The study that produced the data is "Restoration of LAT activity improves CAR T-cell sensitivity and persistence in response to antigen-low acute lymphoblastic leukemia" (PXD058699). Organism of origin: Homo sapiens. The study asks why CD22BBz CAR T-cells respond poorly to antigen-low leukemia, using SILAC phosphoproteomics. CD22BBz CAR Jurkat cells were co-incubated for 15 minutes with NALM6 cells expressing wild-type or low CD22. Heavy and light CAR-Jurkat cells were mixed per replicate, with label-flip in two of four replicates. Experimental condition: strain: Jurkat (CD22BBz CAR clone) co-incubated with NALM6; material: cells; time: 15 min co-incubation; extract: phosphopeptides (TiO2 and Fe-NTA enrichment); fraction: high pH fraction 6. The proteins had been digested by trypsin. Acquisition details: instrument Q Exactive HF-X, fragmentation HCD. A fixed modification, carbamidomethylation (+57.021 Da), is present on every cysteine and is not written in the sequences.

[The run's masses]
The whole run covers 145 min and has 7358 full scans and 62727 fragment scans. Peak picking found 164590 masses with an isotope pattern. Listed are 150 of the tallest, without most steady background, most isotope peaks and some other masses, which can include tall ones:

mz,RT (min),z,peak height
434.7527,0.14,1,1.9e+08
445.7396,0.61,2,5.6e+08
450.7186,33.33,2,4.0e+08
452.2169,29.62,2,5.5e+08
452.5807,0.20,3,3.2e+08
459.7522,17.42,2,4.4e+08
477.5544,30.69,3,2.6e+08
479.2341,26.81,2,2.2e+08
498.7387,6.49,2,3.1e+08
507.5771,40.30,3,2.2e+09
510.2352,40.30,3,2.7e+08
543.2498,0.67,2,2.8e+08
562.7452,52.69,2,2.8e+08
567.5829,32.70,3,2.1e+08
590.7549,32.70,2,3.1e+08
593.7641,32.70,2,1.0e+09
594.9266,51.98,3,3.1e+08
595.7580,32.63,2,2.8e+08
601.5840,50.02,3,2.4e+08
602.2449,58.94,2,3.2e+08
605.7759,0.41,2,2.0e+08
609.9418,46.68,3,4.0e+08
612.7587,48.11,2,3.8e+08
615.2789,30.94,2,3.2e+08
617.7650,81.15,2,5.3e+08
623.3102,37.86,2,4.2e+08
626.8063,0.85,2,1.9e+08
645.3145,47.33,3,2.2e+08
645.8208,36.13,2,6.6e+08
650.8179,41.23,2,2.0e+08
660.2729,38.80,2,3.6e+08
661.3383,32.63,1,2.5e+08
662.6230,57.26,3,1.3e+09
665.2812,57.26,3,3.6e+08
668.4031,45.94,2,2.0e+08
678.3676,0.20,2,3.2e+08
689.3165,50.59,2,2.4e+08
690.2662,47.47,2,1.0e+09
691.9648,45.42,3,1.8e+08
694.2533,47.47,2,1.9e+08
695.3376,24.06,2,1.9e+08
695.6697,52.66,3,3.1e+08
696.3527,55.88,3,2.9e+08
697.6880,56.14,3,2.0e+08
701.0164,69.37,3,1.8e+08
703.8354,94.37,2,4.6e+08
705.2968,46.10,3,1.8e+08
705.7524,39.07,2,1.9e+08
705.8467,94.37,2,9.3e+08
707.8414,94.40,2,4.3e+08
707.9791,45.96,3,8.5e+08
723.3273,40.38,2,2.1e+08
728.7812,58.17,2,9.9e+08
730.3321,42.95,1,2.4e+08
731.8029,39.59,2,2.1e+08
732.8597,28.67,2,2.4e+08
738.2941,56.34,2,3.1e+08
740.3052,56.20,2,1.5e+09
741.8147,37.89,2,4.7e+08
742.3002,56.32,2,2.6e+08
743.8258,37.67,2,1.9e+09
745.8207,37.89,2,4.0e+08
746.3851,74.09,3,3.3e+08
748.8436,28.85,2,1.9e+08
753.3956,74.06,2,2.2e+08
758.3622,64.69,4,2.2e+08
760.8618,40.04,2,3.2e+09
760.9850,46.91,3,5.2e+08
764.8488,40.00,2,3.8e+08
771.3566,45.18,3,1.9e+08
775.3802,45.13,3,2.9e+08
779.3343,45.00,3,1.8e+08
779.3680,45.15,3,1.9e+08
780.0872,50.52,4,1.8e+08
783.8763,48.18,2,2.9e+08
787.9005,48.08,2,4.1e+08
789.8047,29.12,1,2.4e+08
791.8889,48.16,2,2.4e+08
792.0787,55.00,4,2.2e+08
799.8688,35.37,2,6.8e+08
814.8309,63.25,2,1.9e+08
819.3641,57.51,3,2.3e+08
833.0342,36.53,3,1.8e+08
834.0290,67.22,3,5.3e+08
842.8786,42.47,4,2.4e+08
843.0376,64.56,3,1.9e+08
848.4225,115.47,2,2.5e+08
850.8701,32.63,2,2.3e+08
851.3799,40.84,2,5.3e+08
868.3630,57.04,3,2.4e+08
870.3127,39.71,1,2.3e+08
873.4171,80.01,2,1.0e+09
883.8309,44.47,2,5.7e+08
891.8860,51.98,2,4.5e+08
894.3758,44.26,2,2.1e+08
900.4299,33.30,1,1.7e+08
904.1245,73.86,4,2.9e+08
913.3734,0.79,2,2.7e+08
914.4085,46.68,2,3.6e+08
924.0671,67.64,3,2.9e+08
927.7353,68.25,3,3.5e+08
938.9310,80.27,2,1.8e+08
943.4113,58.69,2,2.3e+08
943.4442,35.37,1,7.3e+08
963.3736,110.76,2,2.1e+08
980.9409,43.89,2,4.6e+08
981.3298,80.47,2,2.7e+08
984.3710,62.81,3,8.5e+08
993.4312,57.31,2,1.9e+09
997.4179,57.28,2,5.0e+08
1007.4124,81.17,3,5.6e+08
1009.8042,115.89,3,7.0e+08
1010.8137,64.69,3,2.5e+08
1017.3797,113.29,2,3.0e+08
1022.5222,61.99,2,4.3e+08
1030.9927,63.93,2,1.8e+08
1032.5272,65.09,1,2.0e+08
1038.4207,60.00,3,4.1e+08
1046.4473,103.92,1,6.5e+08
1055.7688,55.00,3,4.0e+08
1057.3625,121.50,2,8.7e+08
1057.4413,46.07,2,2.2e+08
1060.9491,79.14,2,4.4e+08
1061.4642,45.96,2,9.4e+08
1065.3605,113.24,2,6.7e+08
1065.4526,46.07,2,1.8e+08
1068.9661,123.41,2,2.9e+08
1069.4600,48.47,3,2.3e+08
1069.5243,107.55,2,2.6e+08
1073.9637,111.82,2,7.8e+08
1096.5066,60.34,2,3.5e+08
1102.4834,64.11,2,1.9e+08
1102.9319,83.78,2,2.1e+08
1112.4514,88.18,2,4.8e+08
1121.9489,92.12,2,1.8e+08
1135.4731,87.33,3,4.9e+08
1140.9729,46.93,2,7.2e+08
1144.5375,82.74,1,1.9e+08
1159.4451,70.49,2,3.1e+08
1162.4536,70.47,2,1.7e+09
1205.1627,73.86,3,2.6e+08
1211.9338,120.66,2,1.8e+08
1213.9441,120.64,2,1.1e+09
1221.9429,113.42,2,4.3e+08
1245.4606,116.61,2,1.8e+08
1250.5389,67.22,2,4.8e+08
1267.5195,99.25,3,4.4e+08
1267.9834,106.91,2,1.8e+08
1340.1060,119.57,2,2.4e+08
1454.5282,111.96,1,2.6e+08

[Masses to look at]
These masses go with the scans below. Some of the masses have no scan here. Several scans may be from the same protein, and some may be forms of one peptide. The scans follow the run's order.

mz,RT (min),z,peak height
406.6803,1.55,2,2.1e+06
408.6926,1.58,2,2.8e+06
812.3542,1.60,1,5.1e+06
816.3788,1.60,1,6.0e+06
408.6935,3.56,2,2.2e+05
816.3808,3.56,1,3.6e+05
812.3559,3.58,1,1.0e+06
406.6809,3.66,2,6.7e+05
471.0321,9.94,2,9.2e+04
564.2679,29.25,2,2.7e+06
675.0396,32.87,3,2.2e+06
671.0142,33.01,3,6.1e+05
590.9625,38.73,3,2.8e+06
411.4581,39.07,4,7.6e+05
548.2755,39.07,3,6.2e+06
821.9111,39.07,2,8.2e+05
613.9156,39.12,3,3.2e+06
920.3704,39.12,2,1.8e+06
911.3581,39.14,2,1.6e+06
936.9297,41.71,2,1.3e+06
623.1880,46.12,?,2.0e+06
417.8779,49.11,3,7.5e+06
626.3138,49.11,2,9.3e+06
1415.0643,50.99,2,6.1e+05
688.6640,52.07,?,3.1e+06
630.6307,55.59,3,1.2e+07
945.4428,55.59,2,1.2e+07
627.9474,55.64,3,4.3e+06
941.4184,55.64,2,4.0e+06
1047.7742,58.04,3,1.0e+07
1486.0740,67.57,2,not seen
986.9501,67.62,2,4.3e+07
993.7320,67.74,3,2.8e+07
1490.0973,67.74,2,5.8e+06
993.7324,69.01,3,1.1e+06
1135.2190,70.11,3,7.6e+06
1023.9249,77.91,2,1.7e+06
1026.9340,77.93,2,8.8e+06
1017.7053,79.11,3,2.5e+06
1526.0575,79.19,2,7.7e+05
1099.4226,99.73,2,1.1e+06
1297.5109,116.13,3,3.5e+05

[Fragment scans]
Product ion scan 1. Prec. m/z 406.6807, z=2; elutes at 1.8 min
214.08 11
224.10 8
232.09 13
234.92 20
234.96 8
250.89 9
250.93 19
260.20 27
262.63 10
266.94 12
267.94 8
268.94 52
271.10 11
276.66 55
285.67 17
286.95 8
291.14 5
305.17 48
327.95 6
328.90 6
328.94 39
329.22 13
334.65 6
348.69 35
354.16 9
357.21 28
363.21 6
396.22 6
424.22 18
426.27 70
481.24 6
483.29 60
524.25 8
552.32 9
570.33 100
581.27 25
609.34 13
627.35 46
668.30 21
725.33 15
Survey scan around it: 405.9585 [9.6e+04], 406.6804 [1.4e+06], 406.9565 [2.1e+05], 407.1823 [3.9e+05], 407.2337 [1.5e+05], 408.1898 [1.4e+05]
Fragment assignments: 214.08 b3-H2O, 232.09 b3, 260.20 y2, 262.63 y4²⁺, 271.10 b4-H2O, 285.67 y6-H3PO4²⁺, 291.14 y5²⁺, 329.22 y3-H3PO4, 334.65 y6²⁺, 354.16 y7-H2O²⁺, 426.27 y4-H3PO4, 483.29 y5-H3PO4, 524.25 y4, 570.33 y6-H3PO4, 581.27 y5, 627.35 y7-H3PO4, 668.30 y6, 725.33 y7
Putative peptide: SGSGPS(+79.97)LK
Conf.: very strong
Other contenders: none close

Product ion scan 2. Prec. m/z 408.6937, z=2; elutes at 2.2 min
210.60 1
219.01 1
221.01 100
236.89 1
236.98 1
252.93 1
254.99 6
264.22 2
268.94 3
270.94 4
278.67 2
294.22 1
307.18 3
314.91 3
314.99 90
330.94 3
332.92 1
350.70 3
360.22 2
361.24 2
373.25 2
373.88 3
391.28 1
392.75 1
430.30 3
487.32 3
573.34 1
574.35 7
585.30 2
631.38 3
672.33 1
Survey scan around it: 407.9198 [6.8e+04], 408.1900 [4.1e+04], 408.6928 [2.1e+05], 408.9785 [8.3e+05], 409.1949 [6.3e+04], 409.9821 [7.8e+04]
Against scan 1, the neutral mass is about 4.03 Da heavier. Moved by the same mass: that scan's y2 to 264.22, y5 to 585.30, y6 to 672.33.
Fragment assignments: 264.22 y2, 430.30 y4-H3PO4, 487.32 y5-H3PO4, 574.35 y6-H3PO4, 585.30 y5, 631.38 y7-H3PO4, 672.33 y6
Putative peptide: SGSGPS(+79.97)LK(+4.03)
Conf.: strong
Other contenders: none close

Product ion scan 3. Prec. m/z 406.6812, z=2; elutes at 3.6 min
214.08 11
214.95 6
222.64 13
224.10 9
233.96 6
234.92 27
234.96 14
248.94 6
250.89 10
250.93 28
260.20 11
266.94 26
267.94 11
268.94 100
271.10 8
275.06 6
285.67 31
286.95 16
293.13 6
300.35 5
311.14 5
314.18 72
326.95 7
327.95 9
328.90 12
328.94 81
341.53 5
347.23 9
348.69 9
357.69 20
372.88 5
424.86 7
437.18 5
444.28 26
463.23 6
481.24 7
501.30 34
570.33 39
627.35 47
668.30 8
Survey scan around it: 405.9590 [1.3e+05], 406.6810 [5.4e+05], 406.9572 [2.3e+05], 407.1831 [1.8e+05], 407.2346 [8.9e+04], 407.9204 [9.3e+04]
Fragment assignments: 214.08 b3-H3PO4, 222.64 y4²⁺, 260.20 y2, 271.10 b4-H3PO4, 285.67 y6-H3PO4²⁺, 314.18 y7-H3PO4²⁺, 347.23 y3, 357.69 precursor-H3PO4²⁺, 444.28 y4, 501.30 y5, 570.33 y6-H3PO4, 627.35 y7-H3PO4, 668.30 y6
Putative peptide: SGS(+79.97)GPSLK
Conf.: very strong
Other contenders: none close

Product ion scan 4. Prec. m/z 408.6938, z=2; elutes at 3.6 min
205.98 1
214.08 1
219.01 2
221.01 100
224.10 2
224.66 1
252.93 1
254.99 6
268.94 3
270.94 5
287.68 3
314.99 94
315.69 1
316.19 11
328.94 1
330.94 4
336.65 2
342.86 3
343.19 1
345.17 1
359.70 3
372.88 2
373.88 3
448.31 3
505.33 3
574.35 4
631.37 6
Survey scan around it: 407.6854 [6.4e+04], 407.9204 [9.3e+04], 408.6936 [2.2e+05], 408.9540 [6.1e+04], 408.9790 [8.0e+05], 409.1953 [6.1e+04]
Relative to scan 3, this peptide measures about 4.03 Da heavier. Shifted by that mass, divided by the ion's charge: that scan's y4 to 448.31, y4²⁺ to 224.66, y5 to 505.33.
Fragment assignments: 214.08 b3-H3PO4, 224.66 y4²⁺, 287.68 y6-H3PO4²⁺, 316.19 y7-H3PO4²⁺, 359.70 precursor-H3PO4²⁺, 448.31 y4, 505.33 y5, 574.35 y6-H3PO4, 631.37 y7-H3PO4
Putative peptide: SGS(+79.97)GPSLK(+4.03)
Conf.: strong
Other contenders: none close

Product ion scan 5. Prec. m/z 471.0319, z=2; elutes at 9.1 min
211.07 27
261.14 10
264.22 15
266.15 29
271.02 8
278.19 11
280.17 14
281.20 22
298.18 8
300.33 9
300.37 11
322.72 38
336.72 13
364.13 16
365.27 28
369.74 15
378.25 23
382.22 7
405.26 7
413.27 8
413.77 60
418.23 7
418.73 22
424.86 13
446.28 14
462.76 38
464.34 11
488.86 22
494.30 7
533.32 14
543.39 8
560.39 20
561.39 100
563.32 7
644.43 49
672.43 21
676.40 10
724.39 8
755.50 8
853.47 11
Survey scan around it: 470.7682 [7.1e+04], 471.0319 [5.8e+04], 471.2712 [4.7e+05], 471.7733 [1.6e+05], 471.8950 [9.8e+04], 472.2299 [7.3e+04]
Fragment assignments: no ion series assigned
Putative peptide: not identified

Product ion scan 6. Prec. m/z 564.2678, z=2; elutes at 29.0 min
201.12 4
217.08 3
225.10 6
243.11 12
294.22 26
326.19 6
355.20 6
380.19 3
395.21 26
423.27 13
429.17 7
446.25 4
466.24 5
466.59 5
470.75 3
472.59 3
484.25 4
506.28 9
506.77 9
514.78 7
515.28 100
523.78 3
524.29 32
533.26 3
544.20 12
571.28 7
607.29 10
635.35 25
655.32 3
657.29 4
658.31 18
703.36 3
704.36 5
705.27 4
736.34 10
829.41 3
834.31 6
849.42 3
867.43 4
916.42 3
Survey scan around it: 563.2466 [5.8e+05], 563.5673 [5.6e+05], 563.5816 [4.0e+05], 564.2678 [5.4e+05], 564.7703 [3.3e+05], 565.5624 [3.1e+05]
Fragment assignments: 294.22 y2, 326.19 b2, 395.21 b3-H3PO4, 423.27 y3, 515.28 precursor-H3PO4²⁺, 607.29 b5-H3PO4, 635.35 y5, 704.36 y6-H3PO4, 705.27 b5, 736.34 b6-H3PO4, 834.31 b6, 849.42 b7-H3PO4, 867.43 y7-H3PO4
Putative peptide: R(+6.02)YS(+79.97)PDELR(+6.02)
Conf.: very strong
Other contenders: none close

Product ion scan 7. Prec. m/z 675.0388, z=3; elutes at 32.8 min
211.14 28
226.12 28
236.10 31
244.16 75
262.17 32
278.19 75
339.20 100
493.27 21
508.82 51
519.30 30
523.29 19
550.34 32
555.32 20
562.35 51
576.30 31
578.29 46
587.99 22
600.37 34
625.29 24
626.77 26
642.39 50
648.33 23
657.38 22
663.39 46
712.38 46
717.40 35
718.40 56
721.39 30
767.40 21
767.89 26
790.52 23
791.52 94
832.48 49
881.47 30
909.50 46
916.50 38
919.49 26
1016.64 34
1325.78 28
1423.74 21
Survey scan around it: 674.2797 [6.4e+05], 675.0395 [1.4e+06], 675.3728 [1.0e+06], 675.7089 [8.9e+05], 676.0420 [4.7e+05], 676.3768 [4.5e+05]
Fragment assignments: 211.14 internal PI, 226.12 internal QP, 244.16 b2-H2O, 262.17 b2, 339.20 internal PIQ, 508.82 y9²⁺, 550.34 y10-H3PO4²⁺, 562.35 y5, 587.99 y15³⁺, 600.37 b5, 642.39 precursor-H3PO4³⁺, 663.39 y12-H3PO4²⁺, 712.38 y12²⁺, 767.40 y13-H2O²⁺, 767.89 y13-NH3²⁺, 791.52 y7, 832.48 y15-H3PO4²⁺, 881.47 y15²⁺, 909.50 b8-H3PO4, 1016.64 y9, 1325.78 y12-H3PO4, 1423.74 y12
Putative peptide: K(+4.03)EPIQPET(+79.97)PQPK(+4.03)PSVQK(+4.03)
Conf.: strong
Other contenders: none close

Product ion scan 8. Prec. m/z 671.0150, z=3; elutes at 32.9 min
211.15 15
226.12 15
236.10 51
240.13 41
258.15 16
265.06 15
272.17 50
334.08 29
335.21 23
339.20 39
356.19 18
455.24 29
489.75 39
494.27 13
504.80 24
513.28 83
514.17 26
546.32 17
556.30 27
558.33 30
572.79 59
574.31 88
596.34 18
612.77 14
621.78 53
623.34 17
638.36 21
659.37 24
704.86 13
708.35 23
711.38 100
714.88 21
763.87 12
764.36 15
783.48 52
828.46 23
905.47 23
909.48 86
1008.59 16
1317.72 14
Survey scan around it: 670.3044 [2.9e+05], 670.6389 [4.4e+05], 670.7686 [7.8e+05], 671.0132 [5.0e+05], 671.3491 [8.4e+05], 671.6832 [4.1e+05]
Fragment assignments: 240.13 b2-H2O, 258.15 b2, 339.20 internal PIQ, 504.80 y9²⁺, 546.32 y10-H3PO4²⁺, 558.33 y5, 596.34 b5, 638.36 precursor-H3PO4³⁺, 659.37 y12-H3PO4²⁺, 708.35 y12²⁺, 763.87 y13-NH3²⁺, 783.48 y7, 828.46 y15-H3PO4²⁺, 905.47 b8-H3PO4, 1008.59 y9, 1317.72 y12-H3PO4
Putative peptide: KEPIQPET(+79.97)PQPKPSVQK
Conf.: strong
Other contenders: none close

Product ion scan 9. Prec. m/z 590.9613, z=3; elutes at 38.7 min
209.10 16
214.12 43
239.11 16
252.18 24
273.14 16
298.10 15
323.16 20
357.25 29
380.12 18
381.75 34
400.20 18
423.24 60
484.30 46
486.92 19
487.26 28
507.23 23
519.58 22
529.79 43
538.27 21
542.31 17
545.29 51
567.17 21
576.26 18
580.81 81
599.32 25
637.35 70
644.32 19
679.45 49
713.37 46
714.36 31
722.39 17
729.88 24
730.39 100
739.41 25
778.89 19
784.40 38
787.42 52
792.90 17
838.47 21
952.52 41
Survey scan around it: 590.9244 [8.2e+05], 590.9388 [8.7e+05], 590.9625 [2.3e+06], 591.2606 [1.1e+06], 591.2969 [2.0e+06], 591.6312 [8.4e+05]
Fragment assignments: 209.10 internal AH, 214.12 b2, 400.20 b3, 423.24 y3, 538.27 y4, 545.29 y9-H3PO4²⁺, 580.81 y10-H3PO4²⁺, 637.35 y11-H3PO4²⁺, 730.39 y12-H3PO4²⁺, 739.41 y6-H3PO4, 787.42 y13-H3PO4²⁺, 838.47 y7-H3PO4, 952.52 y8-H3PO4
Putative peptide: VNWLAHNVS(+79.97)K(+4.03)DNR(+6.02)Q
Conf.: very strong
Other contenders: none close

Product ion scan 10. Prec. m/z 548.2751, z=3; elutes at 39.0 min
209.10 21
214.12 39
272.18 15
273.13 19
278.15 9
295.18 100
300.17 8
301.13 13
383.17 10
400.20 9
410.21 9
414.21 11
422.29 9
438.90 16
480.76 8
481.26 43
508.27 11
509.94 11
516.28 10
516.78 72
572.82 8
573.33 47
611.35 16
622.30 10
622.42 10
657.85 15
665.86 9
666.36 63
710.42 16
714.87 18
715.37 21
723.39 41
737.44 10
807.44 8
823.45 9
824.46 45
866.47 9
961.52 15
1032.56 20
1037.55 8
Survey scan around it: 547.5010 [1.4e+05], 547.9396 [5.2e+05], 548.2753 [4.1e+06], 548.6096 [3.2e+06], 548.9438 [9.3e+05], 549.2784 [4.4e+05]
Relative to scan 9, this peptide measures about 128.06 Da lighter. Recurring here: that scan's b2 and b3. Moved by the same mass: that scan's y3 to 295.18 (y2 here), y4 to 410.21 (y3 here).
Fragment assignments: 209.10 internal AH, 214.12 b2, 272.18 internal WL-CO, 273.13 internal NW-CO, 278.15 y2-NH3, 295.18 y2, 300.17 internal WL, 301.13 internal NW, 383.17 b3-NH3, 400.20 b3, 410.21 y3, 414.21 internal NWL, 481.26 y8-H3PO4²⁺, 516.78 y9-H3PO4²⁺, 573.33 y10-H3PO4²⁺, 611.35 y5-H3PO4, 666.36 y11-H3PO4²⁺, 710.42 y6-H3PO4, 723.39 y12-H3PO4²⁺, 824.46 y7-H3PO4, 961.52 y8-H3PO4, 1032.56 y9-H3PO4
Putative peptide: VNWLAHNVS(+79.97)K(+4.03)DNR(+6.02)
Conf.: very strong
Other contenders: none close

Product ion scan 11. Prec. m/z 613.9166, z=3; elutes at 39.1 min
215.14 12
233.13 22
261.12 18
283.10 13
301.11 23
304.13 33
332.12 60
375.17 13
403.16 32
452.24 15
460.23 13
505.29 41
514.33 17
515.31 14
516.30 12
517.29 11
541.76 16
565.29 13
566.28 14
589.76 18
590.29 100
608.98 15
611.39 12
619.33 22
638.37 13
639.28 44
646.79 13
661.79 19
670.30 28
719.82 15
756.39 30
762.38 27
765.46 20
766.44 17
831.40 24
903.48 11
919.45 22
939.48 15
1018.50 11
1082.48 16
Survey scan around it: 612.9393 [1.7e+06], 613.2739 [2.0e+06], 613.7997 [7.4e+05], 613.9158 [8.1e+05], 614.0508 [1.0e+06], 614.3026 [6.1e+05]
Fragment assignments: 460.23 y7²⁺, 541.76 y8²⁺, 590.29 y9²⁺, 619.33 y5, 661.79 y10-NH3²⁺, 670.30 y10²⁺, 756.39 y6, 919.45 y7
Putative peptide: QGY(+79.97)ACPYYHNSKDR as its M+1 isotope
Conf.: strong
Other contenders: none close

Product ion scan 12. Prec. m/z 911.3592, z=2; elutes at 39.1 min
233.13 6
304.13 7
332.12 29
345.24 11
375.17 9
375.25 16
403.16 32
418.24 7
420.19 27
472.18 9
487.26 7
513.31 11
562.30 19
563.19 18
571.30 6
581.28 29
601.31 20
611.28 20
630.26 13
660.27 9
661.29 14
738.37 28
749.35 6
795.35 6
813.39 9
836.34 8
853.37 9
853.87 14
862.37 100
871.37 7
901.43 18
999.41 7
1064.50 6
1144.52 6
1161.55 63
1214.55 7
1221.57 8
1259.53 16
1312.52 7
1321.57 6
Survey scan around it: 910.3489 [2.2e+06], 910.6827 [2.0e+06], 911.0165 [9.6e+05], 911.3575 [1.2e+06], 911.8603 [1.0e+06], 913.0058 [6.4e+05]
Fragment assignments: 304.13 a3, 332.12 b3, 375.17 a4, 403.16 b4, 418.24 y3, 487.26 y4-H3PO4, 563.19 b5, 581.28 y9-H3PO4²⁺, 601.31 y5-H3PO4, 630.26 y9²⁺, 661.29 y10-H3PO4²⁺, 738.37 y6-H3PO4, 836.34 y6, 862.37 precursor-H3PO4²⁺, 901.43 y7-H3PO4, 999.41 y7, 1064.50 y8-H3PO4, 1161.55 y9-H3PO4, 1259.53 y9, 1321.57 y10-H3PO4
Putative peptide: (-17.03)-QGYACPYYHNS(+79.97)KDR
Conf.: very strong
Other contenders: none close

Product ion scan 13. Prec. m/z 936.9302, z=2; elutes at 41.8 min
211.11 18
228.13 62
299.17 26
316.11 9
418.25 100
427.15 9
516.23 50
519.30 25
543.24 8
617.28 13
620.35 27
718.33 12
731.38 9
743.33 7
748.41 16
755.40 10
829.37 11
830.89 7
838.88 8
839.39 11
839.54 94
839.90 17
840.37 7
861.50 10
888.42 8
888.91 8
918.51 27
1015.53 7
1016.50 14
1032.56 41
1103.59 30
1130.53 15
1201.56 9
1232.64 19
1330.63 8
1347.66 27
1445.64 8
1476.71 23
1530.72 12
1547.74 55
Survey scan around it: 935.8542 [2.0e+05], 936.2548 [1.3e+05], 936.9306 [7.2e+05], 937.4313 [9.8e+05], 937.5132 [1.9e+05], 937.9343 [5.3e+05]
Fragment assignments: 211.11 b2-NH3, 228.13 b2, 299.17 b3, 316.11 internal AED, 418.25 y4-H3PO4, 516.23 y4, 519.30 y5-H3PO4, 543.24 b5, 617.28 y5, 620.35 y6-H3PO4, 718.33 y6, 743.33 b7, 748.41 y7-H3PO4, 861.50 y8-H3PO4, 918.51 y9-H3PO4, 1016.50 y9, 1032.56 y10-H3PO4, 1103.59 y11-H3PO4, 1130.53 y10, 1201.56 y11, 1232.64 y12-H3PO4, 1330.63 y12, 1347.66 y13-H3PO4, 1445.64 y13, 1476.71 y14-H3PO4, 1547.74 y15-H3PO4
Putative peptide: VQAEDEANGLQTTPAS(+79.97)R(+6.02)
Conf.: very strong
Other contenders: none close

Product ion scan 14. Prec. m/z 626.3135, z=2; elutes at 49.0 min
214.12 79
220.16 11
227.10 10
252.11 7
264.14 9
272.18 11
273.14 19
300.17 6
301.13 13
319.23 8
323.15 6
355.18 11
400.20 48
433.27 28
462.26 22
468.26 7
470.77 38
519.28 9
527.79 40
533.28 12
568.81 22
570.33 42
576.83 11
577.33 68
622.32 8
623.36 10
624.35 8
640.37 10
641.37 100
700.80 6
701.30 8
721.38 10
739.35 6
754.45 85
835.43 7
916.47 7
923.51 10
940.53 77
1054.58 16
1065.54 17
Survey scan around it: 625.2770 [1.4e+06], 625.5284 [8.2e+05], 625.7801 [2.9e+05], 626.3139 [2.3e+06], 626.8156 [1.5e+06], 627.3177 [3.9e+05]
Fragment assignments: 214.12 b2, 220.16 y2-H3PO4, 252.11 internal HN, 272.18 internal WL-CO, 273.14 internal NW-CO, 300.17 internal WL, 301.13 internal NW, 319.23 y3-H3PO4, 323.15 internal AHN, 400.20 b3, 433.27 y4-H3PO4, 470.77 y8-H3PO4²⁺, 527.79 y9-H3PO4²⁺, 570.33 y5-H3PO4, 577.33 precursor-H3PO4²⁺, 641.37 y6-H3PO4, 721.38 b6, 739.35 y6, 754.45 y7-H3PO4, 835.43 b7, 916.47 b8-H2O, 940.53 y8-H3PO4, 1054.58 y9-H3PO4
Putative peptide: VNWLAHNVS(+79.97)K(+4.03)
Conf.: very strong
Other contenders: none close

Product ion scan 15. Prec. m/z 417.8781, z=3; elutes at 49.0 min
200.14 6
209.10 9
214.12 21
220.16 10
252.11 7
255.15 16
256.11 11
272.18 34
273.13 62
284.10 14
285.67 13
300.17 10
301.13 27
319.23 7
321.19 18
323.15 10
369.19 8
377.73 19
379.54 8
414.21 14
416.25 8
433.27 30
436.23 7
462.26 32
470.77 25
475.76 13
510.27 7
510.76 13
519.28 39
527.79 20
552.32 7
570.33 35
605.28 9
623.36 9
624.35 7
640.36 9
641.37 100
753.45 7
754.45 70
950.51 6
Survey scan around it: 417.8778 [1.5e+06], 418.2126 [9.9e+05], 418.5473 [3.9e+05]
Fragment assignments: 209.10 y3²⁺, 214.12 b2, 220.16 y2-H3PO4, 252.11 internal HN, 272.18 internal WL-CO, 273.13 internal NW-CO, 285.67 y5-H3PO4²⁺, 300.17 internal WL, 301.13 internal NW, 319.23 y3-H3PO4, 321.19 y6-H3PO4²⁺, 323.15 internal AHN, 377.73 y7-H3PO4²⁺, 414.21 internal NWL, 433.27 y4-H3PO4, 436.23 internal LAHN, 470.77 y8-H3PO4²⁺, 527.79 y9-H3PO4²⁺, 570.33 y5-H3PO4, 641.37 y6-H3PO4, 754.45 y7-H3PO4
Putative peptide: VNWLAHNVS(+79.97)K(+4.03)
Conf.: very strong
Other contenders: none close

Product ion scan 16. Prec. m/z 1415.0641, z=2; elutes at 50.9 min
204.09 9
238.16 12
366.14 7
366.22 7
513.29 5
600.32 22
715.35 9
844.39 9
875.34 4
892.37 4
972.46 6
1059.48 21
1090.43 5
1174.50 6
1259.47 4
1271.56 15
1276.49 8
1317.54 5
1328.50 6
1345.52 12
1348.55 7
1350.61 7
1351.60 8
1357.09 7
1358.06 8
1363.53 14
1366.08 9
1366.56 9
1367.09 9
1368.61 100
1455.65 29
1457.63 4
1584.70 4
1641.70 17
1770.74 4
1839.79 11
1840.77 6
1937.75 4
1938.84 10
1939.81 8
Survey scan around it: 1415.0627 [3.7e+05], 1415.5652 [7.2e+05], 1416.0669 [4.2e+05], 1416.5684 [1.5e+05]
Fragment assignments: 238.16 y2, 366.22 y3, 513.29 y4, 600.32 y5, 715.35 y6, 844.39 y7, 875.34 b10-NH3, 892.37 b10, 972.46 y8, 1059.48 y9, 1090.43 b12-H3PO4, 1174.50 y10, 1271.56 y11, 1276.49 b14-H3PO4, 1350.61 y12-H2O, 1351.60 y12-NH3, 1363.53 b15-H3PO4, 1366.08 precursor-H3PO4²⁺, 1368.61 y12, 1455.65 y13, 1584.70 y14, 1641.70 y15, 1770.74 y16, 1839.79 y17-H3PO4, 1937.75 y17, 1938.84 y18-H3PO4
Putative peptide: GTSDSSSGNVS(+79.97)EGESPPDSQEDSFQGR(+6.02)
Conf.: very strong
Other contenders: none close

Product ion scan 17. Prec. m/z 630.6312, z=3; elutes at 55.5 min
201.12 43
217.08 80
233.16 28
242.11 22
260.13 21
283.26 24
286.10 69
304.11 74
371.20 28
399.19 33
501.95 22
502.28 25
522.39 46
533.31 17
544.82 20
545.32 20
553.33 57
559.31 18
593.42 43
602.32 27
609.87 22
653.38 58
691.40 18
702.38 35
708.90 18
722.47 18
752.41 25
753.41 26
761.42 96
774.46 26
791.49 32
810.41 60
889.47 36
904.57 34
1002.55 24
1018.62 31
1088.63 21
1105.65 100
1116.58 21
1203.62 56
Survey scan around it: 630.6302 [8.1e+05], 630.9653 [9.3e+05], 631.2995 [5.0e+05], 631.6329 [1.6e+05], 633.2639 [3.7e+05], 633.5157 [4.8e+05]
Fragment assignments: 242.11 b3-H2O, 260.13 b3, 283.26 y2, 286.10 internal SES-H2O, 304.11 internal SES, 522.39 y5-H3PO4, 593.42 y6-H3PO4, 602.32 y11-H3PO4²⁺, 691.40 y6, 702.38 y13-H3PO4²⁺, 722.47 y7-H3PO4, 810.41 y15-H3PO4²⁺, 889.47 y8-H3PO4, 1002.55 y9-H3PO4, 1116.58 y10-H3PO4, 1203.62 y11-H3PO4
Putative peptide: TASESISNLS(+79.97)EAGS(+79.97)IK(+4.03)K(+4.03)
Conf.: very strong
Other contenders: none close

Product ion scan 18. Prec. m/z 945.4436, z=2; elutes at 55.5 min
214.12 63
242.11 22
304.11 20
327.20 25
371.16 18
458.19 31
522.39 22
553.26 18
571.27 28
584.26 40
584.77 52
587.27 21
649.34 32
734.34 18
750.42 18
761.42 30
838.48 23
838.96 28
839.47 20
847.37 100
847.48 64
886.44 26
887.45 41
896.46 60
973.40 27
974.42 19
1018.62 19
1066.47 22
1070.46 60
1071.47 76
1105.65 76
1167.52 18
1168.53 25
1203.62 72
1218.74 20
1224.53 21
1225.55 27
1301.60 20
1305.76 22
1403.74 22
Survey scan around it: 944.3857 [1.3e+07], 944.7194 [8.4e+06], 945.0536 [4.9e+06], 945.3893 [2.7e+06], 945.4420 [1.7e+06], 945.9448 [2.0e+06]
Fragment assignments: 242.11 b3-H2O, 304.11 internal SES, 371.16 b4-H2O, 458.19 b5-H2O, 522.39 y5-H3PO4, 571.27 b6-H2O, 896.46 precursor-H3PO4²⁺, 1203.62 y11-H3PO4, 1301.60 y11, 1403.74 y13-H3PO4
Putative peptide: TASESISNLS(+79.97)EAGS(+79.97)IK(+4.03)K(+4.03)
Conf.: weak
Other contenders: none close

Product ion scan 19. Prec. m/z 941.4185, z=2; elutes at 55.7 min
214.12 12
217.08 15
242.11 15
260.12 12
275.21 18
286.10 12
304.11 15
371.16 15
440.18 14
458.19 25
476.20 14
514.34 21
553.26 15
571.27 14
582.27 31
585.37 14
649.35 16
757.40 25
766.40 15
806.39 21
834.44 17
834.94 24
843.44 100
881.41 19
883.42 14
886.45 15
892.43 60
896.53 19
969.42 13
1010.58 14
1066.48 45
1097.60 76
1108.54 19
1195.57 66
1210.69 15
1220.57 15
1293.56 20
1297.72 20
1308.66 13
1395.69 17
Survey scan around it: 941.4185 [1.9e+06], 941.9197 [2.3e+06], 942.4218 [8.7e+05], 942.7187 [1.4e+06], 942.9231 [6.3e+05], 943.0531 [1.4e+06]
Fragment assignments: 217.08 internal SE, 242.11 b3-H2O, 260.12 b3, 275.21 y2, 286.10 internal SES-H2O, 304.11 internal SES, 371.16 b4-H2O, 458.19 b5-H2O, 476.20 b5, 514.34 y5-H3PO4, 571.27 b6-H2O, 585.37 y6-H3PO4, 806.39 y15-H3PO4²⁺, 881.41 y8-H3PO4, 892.43 precursor-H3PO4²⁺, 1108.54 y10-H3PO4, 1195.57 y11-H3PO4, 1293.56 y11, 1308.66 y12-H3PO4, 1395.69 y13-H3PO4
Putative peptide: TASESISNLS(+79.97)EAGS(+79.97)IKK
Conf.: very strong
Other contenders: none close

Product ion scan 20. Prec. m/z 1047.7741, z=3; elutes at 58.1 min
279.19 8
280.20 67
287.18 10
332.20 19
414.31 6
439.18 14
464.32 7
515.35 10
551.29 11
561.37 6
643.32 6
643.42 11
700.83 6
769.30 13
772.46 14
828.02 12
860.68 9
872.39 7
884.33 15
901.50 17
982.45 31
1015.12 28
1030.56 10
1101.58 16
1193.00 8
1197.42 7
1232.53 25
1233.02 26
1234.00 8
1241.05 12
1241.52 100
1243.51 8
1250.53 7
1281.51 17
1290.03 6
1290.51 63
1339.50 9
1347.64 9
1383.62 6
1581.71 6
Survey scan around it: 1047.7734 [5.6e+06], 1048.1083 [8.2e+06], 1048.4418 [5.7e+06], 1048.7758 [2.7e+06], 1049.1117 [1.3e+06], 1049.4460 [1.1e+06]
Fragment assignments: 332.20 b3, 414.31 y3, 439.18 internal PPED, 464.32 b4, 515.35 y4, 551.29 y9²⁺, 561.37 b5, 643.32 y11-H3PO4²⁺, 643.42 y5, 700.83 y12-H3PO4²⁺, 772.46 y6, 901.50 y7, 1015.12 precursor-H3PO4³⁺, 1101.58 y9, 1290.51 y22-H3PO4²⁺, 1339.50 y22²⁺, 1347.64 b12, 1383.62 y11
Putative peptide: ALFK(+4.03)PPEDSQDDES(+79.97)DS(+79.97)DAEEEQTTK(+4.03)R(+6.02)
Conf.: strong
Other contenders: ALFK(+4.03)PPEDS(+79.97)QDDESDS(+79.97)DAEEEQTTK(+4.03)R(+6.02) (very weak)

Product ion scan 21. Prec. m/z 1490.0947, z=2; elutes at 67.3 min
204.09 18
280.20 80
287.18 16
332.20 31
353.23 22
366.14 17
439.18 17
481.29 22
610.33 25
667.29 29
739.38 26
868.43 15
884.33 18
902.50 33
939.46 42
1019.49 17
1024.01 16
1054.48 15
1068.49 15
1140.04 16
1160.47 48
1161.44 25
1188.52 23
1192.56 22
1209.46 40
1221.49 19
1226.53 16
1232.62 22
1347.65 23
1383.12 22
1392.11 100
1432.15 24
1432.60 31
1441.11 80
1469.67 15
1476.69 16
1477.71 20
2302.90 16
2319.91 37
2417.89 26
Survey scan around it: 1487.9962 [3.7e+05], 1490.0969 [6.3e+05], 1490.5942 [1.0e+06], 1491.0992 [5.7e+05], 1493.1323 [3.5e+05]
Relative to scan 20, this peptide measures about 162.13 Da lighter. Shared peaks include scan 20's b3 and b12. Moved by the same mass: scan 20's y4 to 353.23 (y3 here), y5 to 481.29 (y4 here), y6 to 610.33 (y5 here), y7 to 739.38 (y6 here), y9 to 939.46 (y8 here).
Fragment assignments: 280.20 internal FK(+4.03), 332.20 b3, 353.23 y3, 439.18 internal PPED, 481.29 y4, 610.33 y5, 739.38 y6, 868.43 y7, 902.50 b8, 939.46 y8, 1054.48 y9, 1209.46 y21-H3PO4²⁺, 1221.49 y10, 1232.62 b11, 1347.65 b12, 1441.11 precursor-H3PO4²⁺, 1476.69 b13, 1477.71 b13 isotope, 2417.89 y21-H3PO4
Putative peptide: ALFK(+4.03)PPEDSQDDES(+79.97)DS(+79.97)DAEEEQTTK(+4.03)
Conf.: very strong
Other contenders: none close

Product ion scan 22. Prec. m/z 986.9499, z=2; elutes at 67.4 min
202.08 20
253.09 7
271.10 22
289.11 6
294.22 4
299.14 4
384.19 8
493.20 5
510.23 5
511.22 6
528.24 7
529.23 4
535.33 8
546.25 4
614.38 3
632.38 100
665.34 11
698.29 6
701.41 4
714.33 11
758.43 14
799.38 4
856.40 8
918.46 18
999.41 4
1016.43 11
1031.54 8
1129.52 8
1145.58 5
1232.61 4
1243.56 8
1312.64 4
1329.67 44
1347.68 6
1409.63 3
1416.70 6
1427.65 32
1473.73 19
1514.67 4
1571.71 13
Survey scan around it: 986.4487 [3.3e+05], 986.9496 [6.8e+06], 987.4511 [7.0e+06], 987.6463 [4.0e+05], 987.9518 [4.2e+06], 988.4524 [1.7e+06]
Fragment assignments: 202.08 b2, 271.10 b3-H2O, 289.11 b3, 294.22 y2, 299.14 internal PSN, 384.19 b4-H2O, 528.24 b6-H2O, 529.23 b6-NH3, 535.33 y5, 546.25 b6, 614.38 y6-H2O, 632.38 y6, 665.34 y13-H3PO4²⁺, 701.41 y7-H3PO4, 714.33 y13²⁺, 758.43 y8-H3PO4, 799.38 y7, 856.40 y8, 918.46 y9-H3PO4, 999.41 y9-NH3, 1016.43 y9, 1031.54 y10-H3PO4, 1129.52 y10, 1145.58 y11-H3PO4, 1232.61 y12-H3PO4, 1243.56 y11, 1329.67 y13-H3PO4, 1409.63 y13-H2O, 1416.70 y14-H3PO4, 1427.65 y13, 1473.73 y15-H3PO4, 1514.67 y14, 1571.71 y15
Putative peptide: NSSLGSPSNLCGS(+79.97)PPGSIR(+6.02)
Conf.: very strong
Other contenders: none close

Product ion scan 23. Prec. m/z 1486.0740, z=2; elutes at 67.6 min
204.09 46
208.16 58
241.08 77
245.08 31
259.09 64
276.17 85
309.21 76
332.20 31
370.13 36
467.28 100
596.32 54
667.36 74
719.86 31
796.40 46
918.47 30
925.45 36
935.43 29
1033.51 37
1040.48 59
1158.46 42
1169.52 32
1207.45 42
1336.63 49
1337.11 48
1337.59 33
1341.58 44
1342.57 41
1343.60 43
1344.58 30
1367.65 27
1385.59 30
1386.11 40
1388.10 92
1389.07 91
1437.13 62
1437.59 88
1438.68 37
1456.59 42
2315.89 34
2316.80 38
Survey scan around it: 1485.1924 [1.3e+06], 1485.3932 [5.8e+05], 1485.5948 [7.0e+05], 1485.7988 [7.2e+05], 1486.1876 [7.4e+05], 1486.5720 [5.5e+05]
Fragment assignments: 332.20 b3, 935.43 y8, 1207.45 y21-H3PO4²⁺, 1343.60 b12, 2316.80 y20-H3PO4
Putative peptide: ALFKPPEDSQDDES(+79.97)DS(+79.97)DAEEEQTTK
Conf.: weak
Other contenders: none close

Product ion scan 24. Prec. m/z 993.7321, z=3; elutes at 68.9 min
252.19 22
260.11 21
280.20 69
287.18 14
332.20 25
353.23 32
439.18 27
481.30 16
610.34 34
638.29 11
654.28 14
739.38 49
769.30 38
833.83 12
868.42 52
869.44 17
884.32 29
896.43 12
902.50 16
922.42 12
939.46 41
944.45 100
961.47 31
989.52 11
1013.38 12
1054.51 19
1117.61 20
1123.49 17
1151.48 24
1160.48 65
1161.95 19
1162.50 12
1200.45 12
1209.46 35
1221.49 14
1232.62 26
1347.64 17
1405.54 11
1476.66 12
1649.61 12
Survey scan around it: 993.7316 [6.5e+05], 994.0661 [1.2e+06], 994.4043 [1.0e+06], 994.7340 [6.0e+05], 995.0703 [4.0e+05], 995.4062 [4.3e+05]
The same neutral mass as scan 21, at another charge, but 2 min later. The peaks in common include that scan's b12, y3, y4, y5, y6, y7, y8 and y10.
Fragment assignments: 252.19 y2, 280.20 internal FK(+4.03), 332.20 b3, 353.23 y3, 439.18 internal PPED, 481.30 y4, 610.34 y5, 654.28 internal PPEDSQ, 739.38 y6, 868.42 y7, 902.50 b8, 939.46 y8, 989.52 b9, 1209.46 y21-H3PO4²⁺, 1221.49 y10, 1232.62 b11, 1347.64 b12, 1405.54 y12-H3PO4, 1649.61 y14-H3PO4
Putative peptide: ALFK(+4.03)PPEDSQDDES(+79.97)DS(+79.97)DAEEEQTTK(+4.03)
Conf.: very strong
Other contenders: none close

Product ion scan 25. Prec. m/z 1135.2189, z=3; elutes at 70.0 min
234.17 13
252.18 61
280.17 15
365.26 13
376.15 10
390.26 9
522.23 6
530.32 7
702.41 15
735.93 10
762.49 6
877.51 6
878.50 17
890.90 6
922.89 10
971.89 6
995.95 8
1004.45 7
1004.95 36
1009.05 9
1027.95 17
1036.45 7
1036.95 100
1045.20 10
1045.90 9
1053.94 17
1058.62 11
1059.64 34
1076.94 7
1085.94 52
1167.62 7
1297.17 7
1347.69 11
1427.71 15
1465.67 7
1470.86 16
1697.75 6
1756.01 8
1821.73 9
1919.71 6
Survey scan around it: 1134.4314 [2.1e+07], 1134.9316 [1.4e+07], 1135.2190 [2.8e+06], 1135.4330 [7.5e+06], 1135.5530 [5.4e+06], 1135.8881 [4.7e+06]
Fragment assignments: 390.26 y4, 530.32 y10²⁺, 702.41 y7, 735.93 y14²⁺, 878.50 y17²⁺, 1009.05 y20²⁺, 1059.64 y10, 1167.62 y23²⁺, 1297.17 y26²⁺, 1347.69 y27²⁺, 1427.71 y28²⁺, 1470.86 y14, 1756.01 y17
Putative peptide: ATS(+79.97)PLCTSTASMVSSSPSTPSNIPQK(+4.03)PSQPAAK(+4.03)
Conf.: moderate
Other contenders: AT(+79.97)SPLCTSTASMVSSSPSTPSNIPQK(+4.03)PSQPAAK(+4.03) (very weak)

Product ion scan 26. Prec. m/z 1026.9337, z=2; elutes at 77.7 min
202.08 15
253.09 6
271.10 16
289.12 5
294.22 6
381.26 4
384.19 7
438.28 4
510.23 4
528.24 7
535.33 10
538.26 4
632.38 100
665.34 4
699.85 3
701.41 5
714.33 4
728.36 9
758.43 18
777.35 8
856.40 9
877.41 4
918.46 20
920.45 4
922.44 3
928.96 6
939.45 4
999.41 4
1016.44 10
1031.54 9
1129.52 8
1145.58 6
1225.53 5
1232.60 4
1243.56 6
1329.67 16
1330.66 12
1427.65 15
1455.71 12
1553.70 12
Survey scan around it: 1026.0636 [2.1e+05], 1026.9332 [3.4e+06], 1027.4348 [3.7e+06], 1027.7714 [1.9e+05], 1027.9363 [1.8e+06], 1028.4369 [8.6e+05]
Compared with scan 22, this peptide measures about 79.97 Da heavier. The peaks in common include that scan's y5, y6, y8, y9, y10, y11, y13 and y13²⁺.
Fragment assignments: 202.08 b2, 271.10 b3-H2O, 289.12 b3, 294.22 y2, 381.26 y3, 384.19 b4-H2O, 438.28 y4, 528.24 b6-H3PO4, 535.33 y5, 632.38 y6, 665.34 y13-H3PO4²⁺, 701.41 y7-H3PO4, 714.33 y13²⁺, 758.43 y8-H3PO4, 777.35 y15-H3PO4²⁺, 856.40 y8, 877.41 y17-H3PO4²⁺, 918.46 y9-H3PO4, 939.45 b10-H3PO4, 999.41 y9-NH3, 1016.44 y9, 1031.54 y10-H3PO4, 1129.52 y10, 1145.58 y11-H3PO4, 1243.56 y11, 1329.67 y13-H3PO4, 1427.65 y13, 1553.70 y15-H3PO4
Putative peptide: NSSLGS(+79.97)PSNLCGS(+79.97)PPGSIR(+6.02)
Conf.: very strong
Other contenders: none close

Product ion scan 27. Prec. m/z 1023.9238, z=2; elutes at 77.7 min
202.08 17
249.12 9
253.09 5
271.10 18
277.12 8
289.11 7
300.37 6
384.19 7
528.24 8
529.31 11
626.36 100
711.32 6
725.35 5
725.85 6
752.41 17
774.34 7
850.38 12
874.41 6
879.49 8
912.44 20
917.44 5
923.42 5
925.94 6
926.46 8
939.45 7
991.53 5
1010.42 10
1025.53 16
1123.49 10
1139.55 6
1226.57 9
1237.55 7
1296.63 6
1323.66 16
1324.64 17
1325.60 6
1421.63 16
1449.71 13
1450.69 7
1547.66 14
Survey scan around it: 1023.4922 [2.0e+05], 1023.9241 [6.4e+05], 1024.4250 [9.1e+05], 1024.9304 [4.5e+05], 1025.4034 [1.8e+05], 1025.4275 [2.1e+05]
Compared with scan 26, the neutral mass is about 6.02 Da lighter. Recurring here: that scan's b2 and b3. Moved by the same mass: that scan's y5 to 529.31, y6 to 626.36, y8 to 850.38, y9 to 1010.42, y10 to 1123.49.
Fragment assignments: 202.08 b2, 271.10 b3-H2O, 289.11 b3, 384.19 b4-H2O, 528.24 b6-H3PO4, 529.31 y5, 626.36 y6, 711.32 y13²⁺, 752.41 y8-H3PO4, 774.34 y15-H3PO4²⁺, 850.38 y8, 874.41 y17-H3PO4²⁺, 912.44 y9-H3PO4, 939.45 b10-H3PO4, 1010.42 y9, 1025.53 y10-H3PO4, 1123.49 y10, 1139.55 y11-H3PO4, 1237.55 y11, 1323.66 y13-H3PO4, 1421.63 y13, 1547.66 y15-H3PO4
Putative peptide: NSSLGS(+79.97)PSNLCGS(+79.97)PPGSIR
Conf.: very strong
Other contenders: none close

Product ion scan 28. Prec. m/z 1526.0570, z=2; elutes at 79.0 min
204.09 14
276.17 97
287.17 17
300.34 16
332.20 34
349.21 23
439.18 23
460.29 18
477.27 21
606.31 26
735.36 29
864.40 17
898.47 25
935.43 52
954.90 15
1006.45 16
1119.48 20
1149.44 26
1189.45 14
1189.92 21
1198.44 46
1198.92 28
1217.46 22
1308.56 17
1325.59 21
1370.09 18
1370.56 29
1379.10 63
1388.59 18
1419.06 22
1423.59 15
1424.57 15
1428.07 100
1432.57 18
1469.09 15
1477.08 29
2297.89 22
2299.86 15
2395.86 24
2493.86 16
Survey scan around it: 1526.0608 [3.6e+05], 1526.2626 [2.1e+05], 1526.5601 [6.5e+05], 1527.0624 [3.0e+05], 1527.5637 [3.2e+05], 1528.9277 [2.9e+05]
Fragment assignments: 332.20 b3, 349.21 y3, 439.18 internal PPED, 460.29 b4, 477.27 y4, 606.31 y5, 735.36 y6, 864.40 y7, 898.47 b8, 935.43 y8, 1119.48 y10-H3PO4, 1217.46 y10, 1308.56 b11, 1423.59 b12, 1477.08 precursor-H3PO4²⁺, 2493.86 y21-H3PO4
Putative peptide: ALFKPPEDS(+79.97)QDDES(+79.97)DS(+79.97)DAEEEQTTK
Conf.: very strong
Other contenders: none close

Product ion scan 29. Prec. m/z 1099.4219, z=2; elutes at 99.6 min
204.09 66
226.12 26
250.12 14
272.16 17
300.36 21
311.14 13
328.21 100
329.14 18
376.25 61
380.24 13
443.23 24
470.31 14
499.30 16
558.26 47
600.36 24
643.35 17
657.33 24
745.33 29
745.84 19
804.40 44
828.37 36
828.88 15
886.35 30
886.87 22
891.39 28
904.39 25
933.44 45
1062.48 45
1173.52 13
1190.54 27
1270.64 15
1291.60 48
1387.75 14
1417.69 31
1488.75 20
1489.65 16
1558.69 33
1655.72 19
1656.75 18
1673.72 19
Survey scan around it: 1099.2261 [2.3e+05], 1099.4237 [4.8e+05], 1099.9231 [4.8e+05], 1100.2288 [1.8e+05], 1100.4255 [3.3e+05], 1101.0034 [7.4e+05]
Fragment assignments: 328.21 y2, 329.14 b4-H3PO4, 443.23 y3, 558.26 y4, 657.33 y5, 745.33 y12-H3PO4²⁺, 804.40 y6, 886.35 y14²⁺, 933.44 y7, 1062.48 y8, 1173.52 y9-NH3, 1190.54 y9, 1291.60 y10, 1489.65 y12-H3PO4, 1673.72 y14-H3PO4
Putative peptide: ASST(+79.97)PSS(+79.97)ETQEEFVDDFR(+6.02)
Conf.: weak
Other contenders: AS(+79.97)STPSS(+79.97)ETQEEFVDDFR(+6.02) (very weak); ASS(+79.97)TPSS(+79.97)ETQEEFVDDFR(+6.02) (very weak)

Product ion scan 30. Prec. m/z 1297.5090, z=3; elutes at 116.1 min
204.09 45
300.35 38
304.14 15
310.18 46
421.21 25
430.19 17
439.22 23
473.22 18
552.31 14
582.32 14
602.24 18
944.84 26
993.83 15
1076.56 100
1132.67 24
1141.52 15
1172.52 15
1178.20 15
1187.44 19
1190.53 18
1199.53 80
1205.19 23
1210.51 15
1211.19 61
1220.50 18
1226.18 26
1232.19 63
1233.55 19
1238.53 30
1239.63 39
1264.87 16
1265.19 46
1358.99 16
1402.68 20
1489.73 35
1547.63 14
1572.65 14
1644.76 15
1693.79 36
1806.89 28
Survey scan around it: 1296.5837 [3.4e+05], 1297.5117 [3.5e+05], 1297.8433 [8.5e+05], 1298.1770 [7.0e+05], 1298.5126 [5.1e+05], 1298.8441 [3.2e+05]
Fragment assignments: 304.14 b2, 310.18 y2, 421.21 y3-H2O, 430.19 b4-H3PO4, 439.22 y3, 552.31 y4, 602.24 b6-H3PO4, 993.83 b17-H3PO4²⁺, 1076.56 y9, 1239.63 y10, 1264.87 precursor-H3PO4³⁺, 1358.99 b23-H3PO4²⁺, 1402.68 y11, 1489.73 y12, 1693.79 y14, 1806.89 y15
Putative peptide: RM(+15.99)GS(+79.97)GDS(+79.97)SRSCETS(+79.97)SQDLGFSYYPAENLIEYK
Conf.: very weak
Other contenders: RM(+15.99)GS(+79.97)GDSS(+79.97)RSCETS(+79.97)SQDLGFSYYPAENLIEYK (very weak); RM(+15.99)GS(+79.97)GDS(+79.97)SRSCETSS(+79.97)QDLGFSYYPAENLIEYK (very weak); RM(+15.99)GS(+79.97)GDSS(+79.97)RSCETSS(+79.97)QDLGFSYYPAENLIEYK (very weak)

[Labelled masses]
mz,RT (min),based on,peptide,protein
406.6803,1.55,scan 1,SGSGPS(+79.97)LK,SPN
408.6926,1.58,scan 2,SGSGPS(+79.97)LK(+4.03),SPN
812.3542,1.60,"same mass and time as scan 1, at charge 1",SGSGPS(+79.97)LK,SPN
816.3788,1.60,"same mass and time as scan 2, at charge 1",SGSGPS(+79.97)LK(+4.03),SPN
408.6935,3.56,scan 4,SGS(+79.97)GPSLK(+4.03),SPN
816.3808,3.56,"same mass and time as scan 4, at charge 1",SGS(+79.97)GPSLK(+4.03),SPN
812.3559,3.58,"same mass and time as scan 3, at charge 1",SGS(+79.97)GPSLK,SPN
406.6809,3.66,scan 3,SGS(+79.97)GPSLK,SPN
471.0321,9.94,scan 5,unknown,-
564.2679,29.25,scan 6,R(+6.02)YS(+79.97)PDELR(+6.02),PHF10
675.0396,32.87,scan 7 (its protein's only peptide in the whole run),K(+4.03)EPIQPET(+79.97)PQPK(+4.03)PSVQK(+4.03),PRIM2 (rests on one peptide)
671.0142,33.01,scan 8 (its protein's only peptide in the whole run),KEPIQPET(+79.97)PQPKPSVQK,PRIM2 (rests on one peptide)
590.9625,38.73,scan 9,VNWLAHNVS(+79.97)K(+4.03)DNR(+6.02)Q,PIK3CD
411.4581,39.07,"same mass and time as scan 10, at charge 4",VNWLAHNVS(+79.97)K(+4.03)DNR(+6.02),PIK3CD
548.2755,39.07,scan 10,VNWLAHNVS(+79.97)K(+4.03)DNR(+6.02),PIK3CD
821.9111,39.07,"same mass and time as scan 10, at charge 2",VNWLAHNVS(+79.97)K(+4.03)DNR(+6.02),PIK3CD
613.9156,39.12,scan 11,QGY(+79.97)ACPYYHNSKDR as its M+1 isotope,UNK
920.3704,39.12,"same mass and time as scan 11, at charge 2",QGY(+79.97)ACPYYHNSKDR as its M+1 isotope,UNK
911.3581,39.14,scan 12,(-17.03)-QGYACPYYHNS(+79.97)KDR,UNK
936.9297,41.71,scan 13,VQAEDEANGLQTTPAS(+79.97)R(+6.02),CLIP1
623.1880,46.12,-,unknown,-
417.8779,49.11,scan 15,VNWLAHNVS(+79.97)K(+4.03),PIK3CD
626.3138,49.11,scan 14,VNWLAHNVS(+79.97)K(+4.03),PIK3CD
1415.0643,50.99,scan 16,GTSDSSSGNVS(+79.97)EGESPPDSQEDSFQGR(+6.02),PHF10
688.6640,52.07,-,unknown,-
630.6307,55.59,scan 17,TASESISNLS(+79.97)EAGS(+79.97)IK(+4.03)K(+4.03),CLIP1
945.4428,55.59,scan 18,TASESISNLS(+79.97)EAGS(+79.97)IK(+4.03)K(+4.03) (uncertain),"CLIP1, if the peptide is right"
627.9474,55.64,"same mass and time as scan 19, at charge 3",TASESISNLS(+79.97)EAGS(+79.97)IKK,CLIP1
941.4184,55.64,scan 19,TASESISNLS(+79.97)EAGS(+79.97)IKK,CLIP1
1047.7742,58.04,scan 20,ALFK(+4.03)PPEDSQDDES(+79.97)DS(+79.97)DAEEEQTTK(+4.03)R(+6.02) (site uncertain),THOC5
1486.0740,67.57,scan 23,ALFKPPEDSQDDES(+79.97)DS(+79.97)DAEEEQTTK (uncertain),"THOC5, if the peptide is right"
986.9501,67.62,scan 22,NSSLGSPSNLCGS(+79.97)PPGSIR(+6.02),UNK
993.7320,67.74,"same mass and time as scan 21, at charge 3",ALFK(+4.03)PPEDSQDDES(+79.97)DS(+79.97)DAEEEQTTK(+4.03),THOC5
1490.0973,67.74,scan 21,ALFK(+4.03)PPEDSQDDES(+79.97)DS(+79.97)DAEEEQTTK(+4.03),THOC5
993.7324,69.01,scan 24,ALFK(+4.03)PPEDSQDDES(+79.97)DS(+79.97)DAEEEQTTK(+4.03),THOC5
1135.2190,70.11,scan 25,ATS(+79.97)PLCTSTASMVSSSPSTPSNIPQK(+4.03)PSQPAAK(+4.03) (site uncertain),CLIP1
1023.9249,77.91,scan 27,NSSLGS(+79.97)PSNLCGS(+79.97)PPGSIR,UNK
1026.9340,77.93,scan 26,NSSLGS(+79.97)PSNLCGS(+79.97)PPGSIR(+6.02),UNK
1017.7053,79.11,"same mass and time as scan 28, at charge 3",ALFKPPEDS(+79.97)QDDES(+79.97)DS(+79.97)DAEEEQTTK,THOC5
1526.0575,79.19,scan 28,ALFKPPEDS(+79.97)QDDES(+79.97)DS(+79.97)DAEEEQTTK,THOC5
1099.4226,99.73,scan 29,ASST(+79.97)PSS(+79.97)ETQEEFVDDFR(+6.02) (site uncertain),CLIP1
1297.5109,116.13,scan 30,RM(+15.99)GS(+79.97)GDS(+79.97)SRSCETS(+79.97)SQDLGFSYYPAENLIEYK (only a guess),"PHF10, if the peptide is right"

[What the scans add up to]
- Scans 6 and 16: 2 peptides of PHD finger protein 10 (PHF10, Q8WUB8). These scans cover residues 268-275 and 317-343 of its 498 residues. Scan 30 may belong here too.
- Scans 9, 10, 14 and 15: 3 peptides of Phosphatidylinositol 4,5-bisphosphate 3-kinase catalytic subunit delta isoform (PIK3CD, O00329). These scans cover residues 1031-1044 of its 1044 residues.
- Scans 11, 12, 22, 26 and 27: 2 peptides of RING finger protein unkempt homolog (UNK, Q9C0B0). These scans cover residues 230-243 and 373-391 of its 810 residues.
- Scans 13, 17, 19, 25 and 29: 4 peptides of CAP-Gly domain-containing linker protein 1 (CLIP1, P30622). These scans cover residues 42-59, 128-177 and 191-207 of its 1438 residues. Scan 18 may belong here too.
- Scans 20, 21, 24 and 28: 2 peptides of THO complex subunit 5 (THOC5, Q13769). These scans cover residues 299-324 of its 683 residues. Scan 23 may belong here too.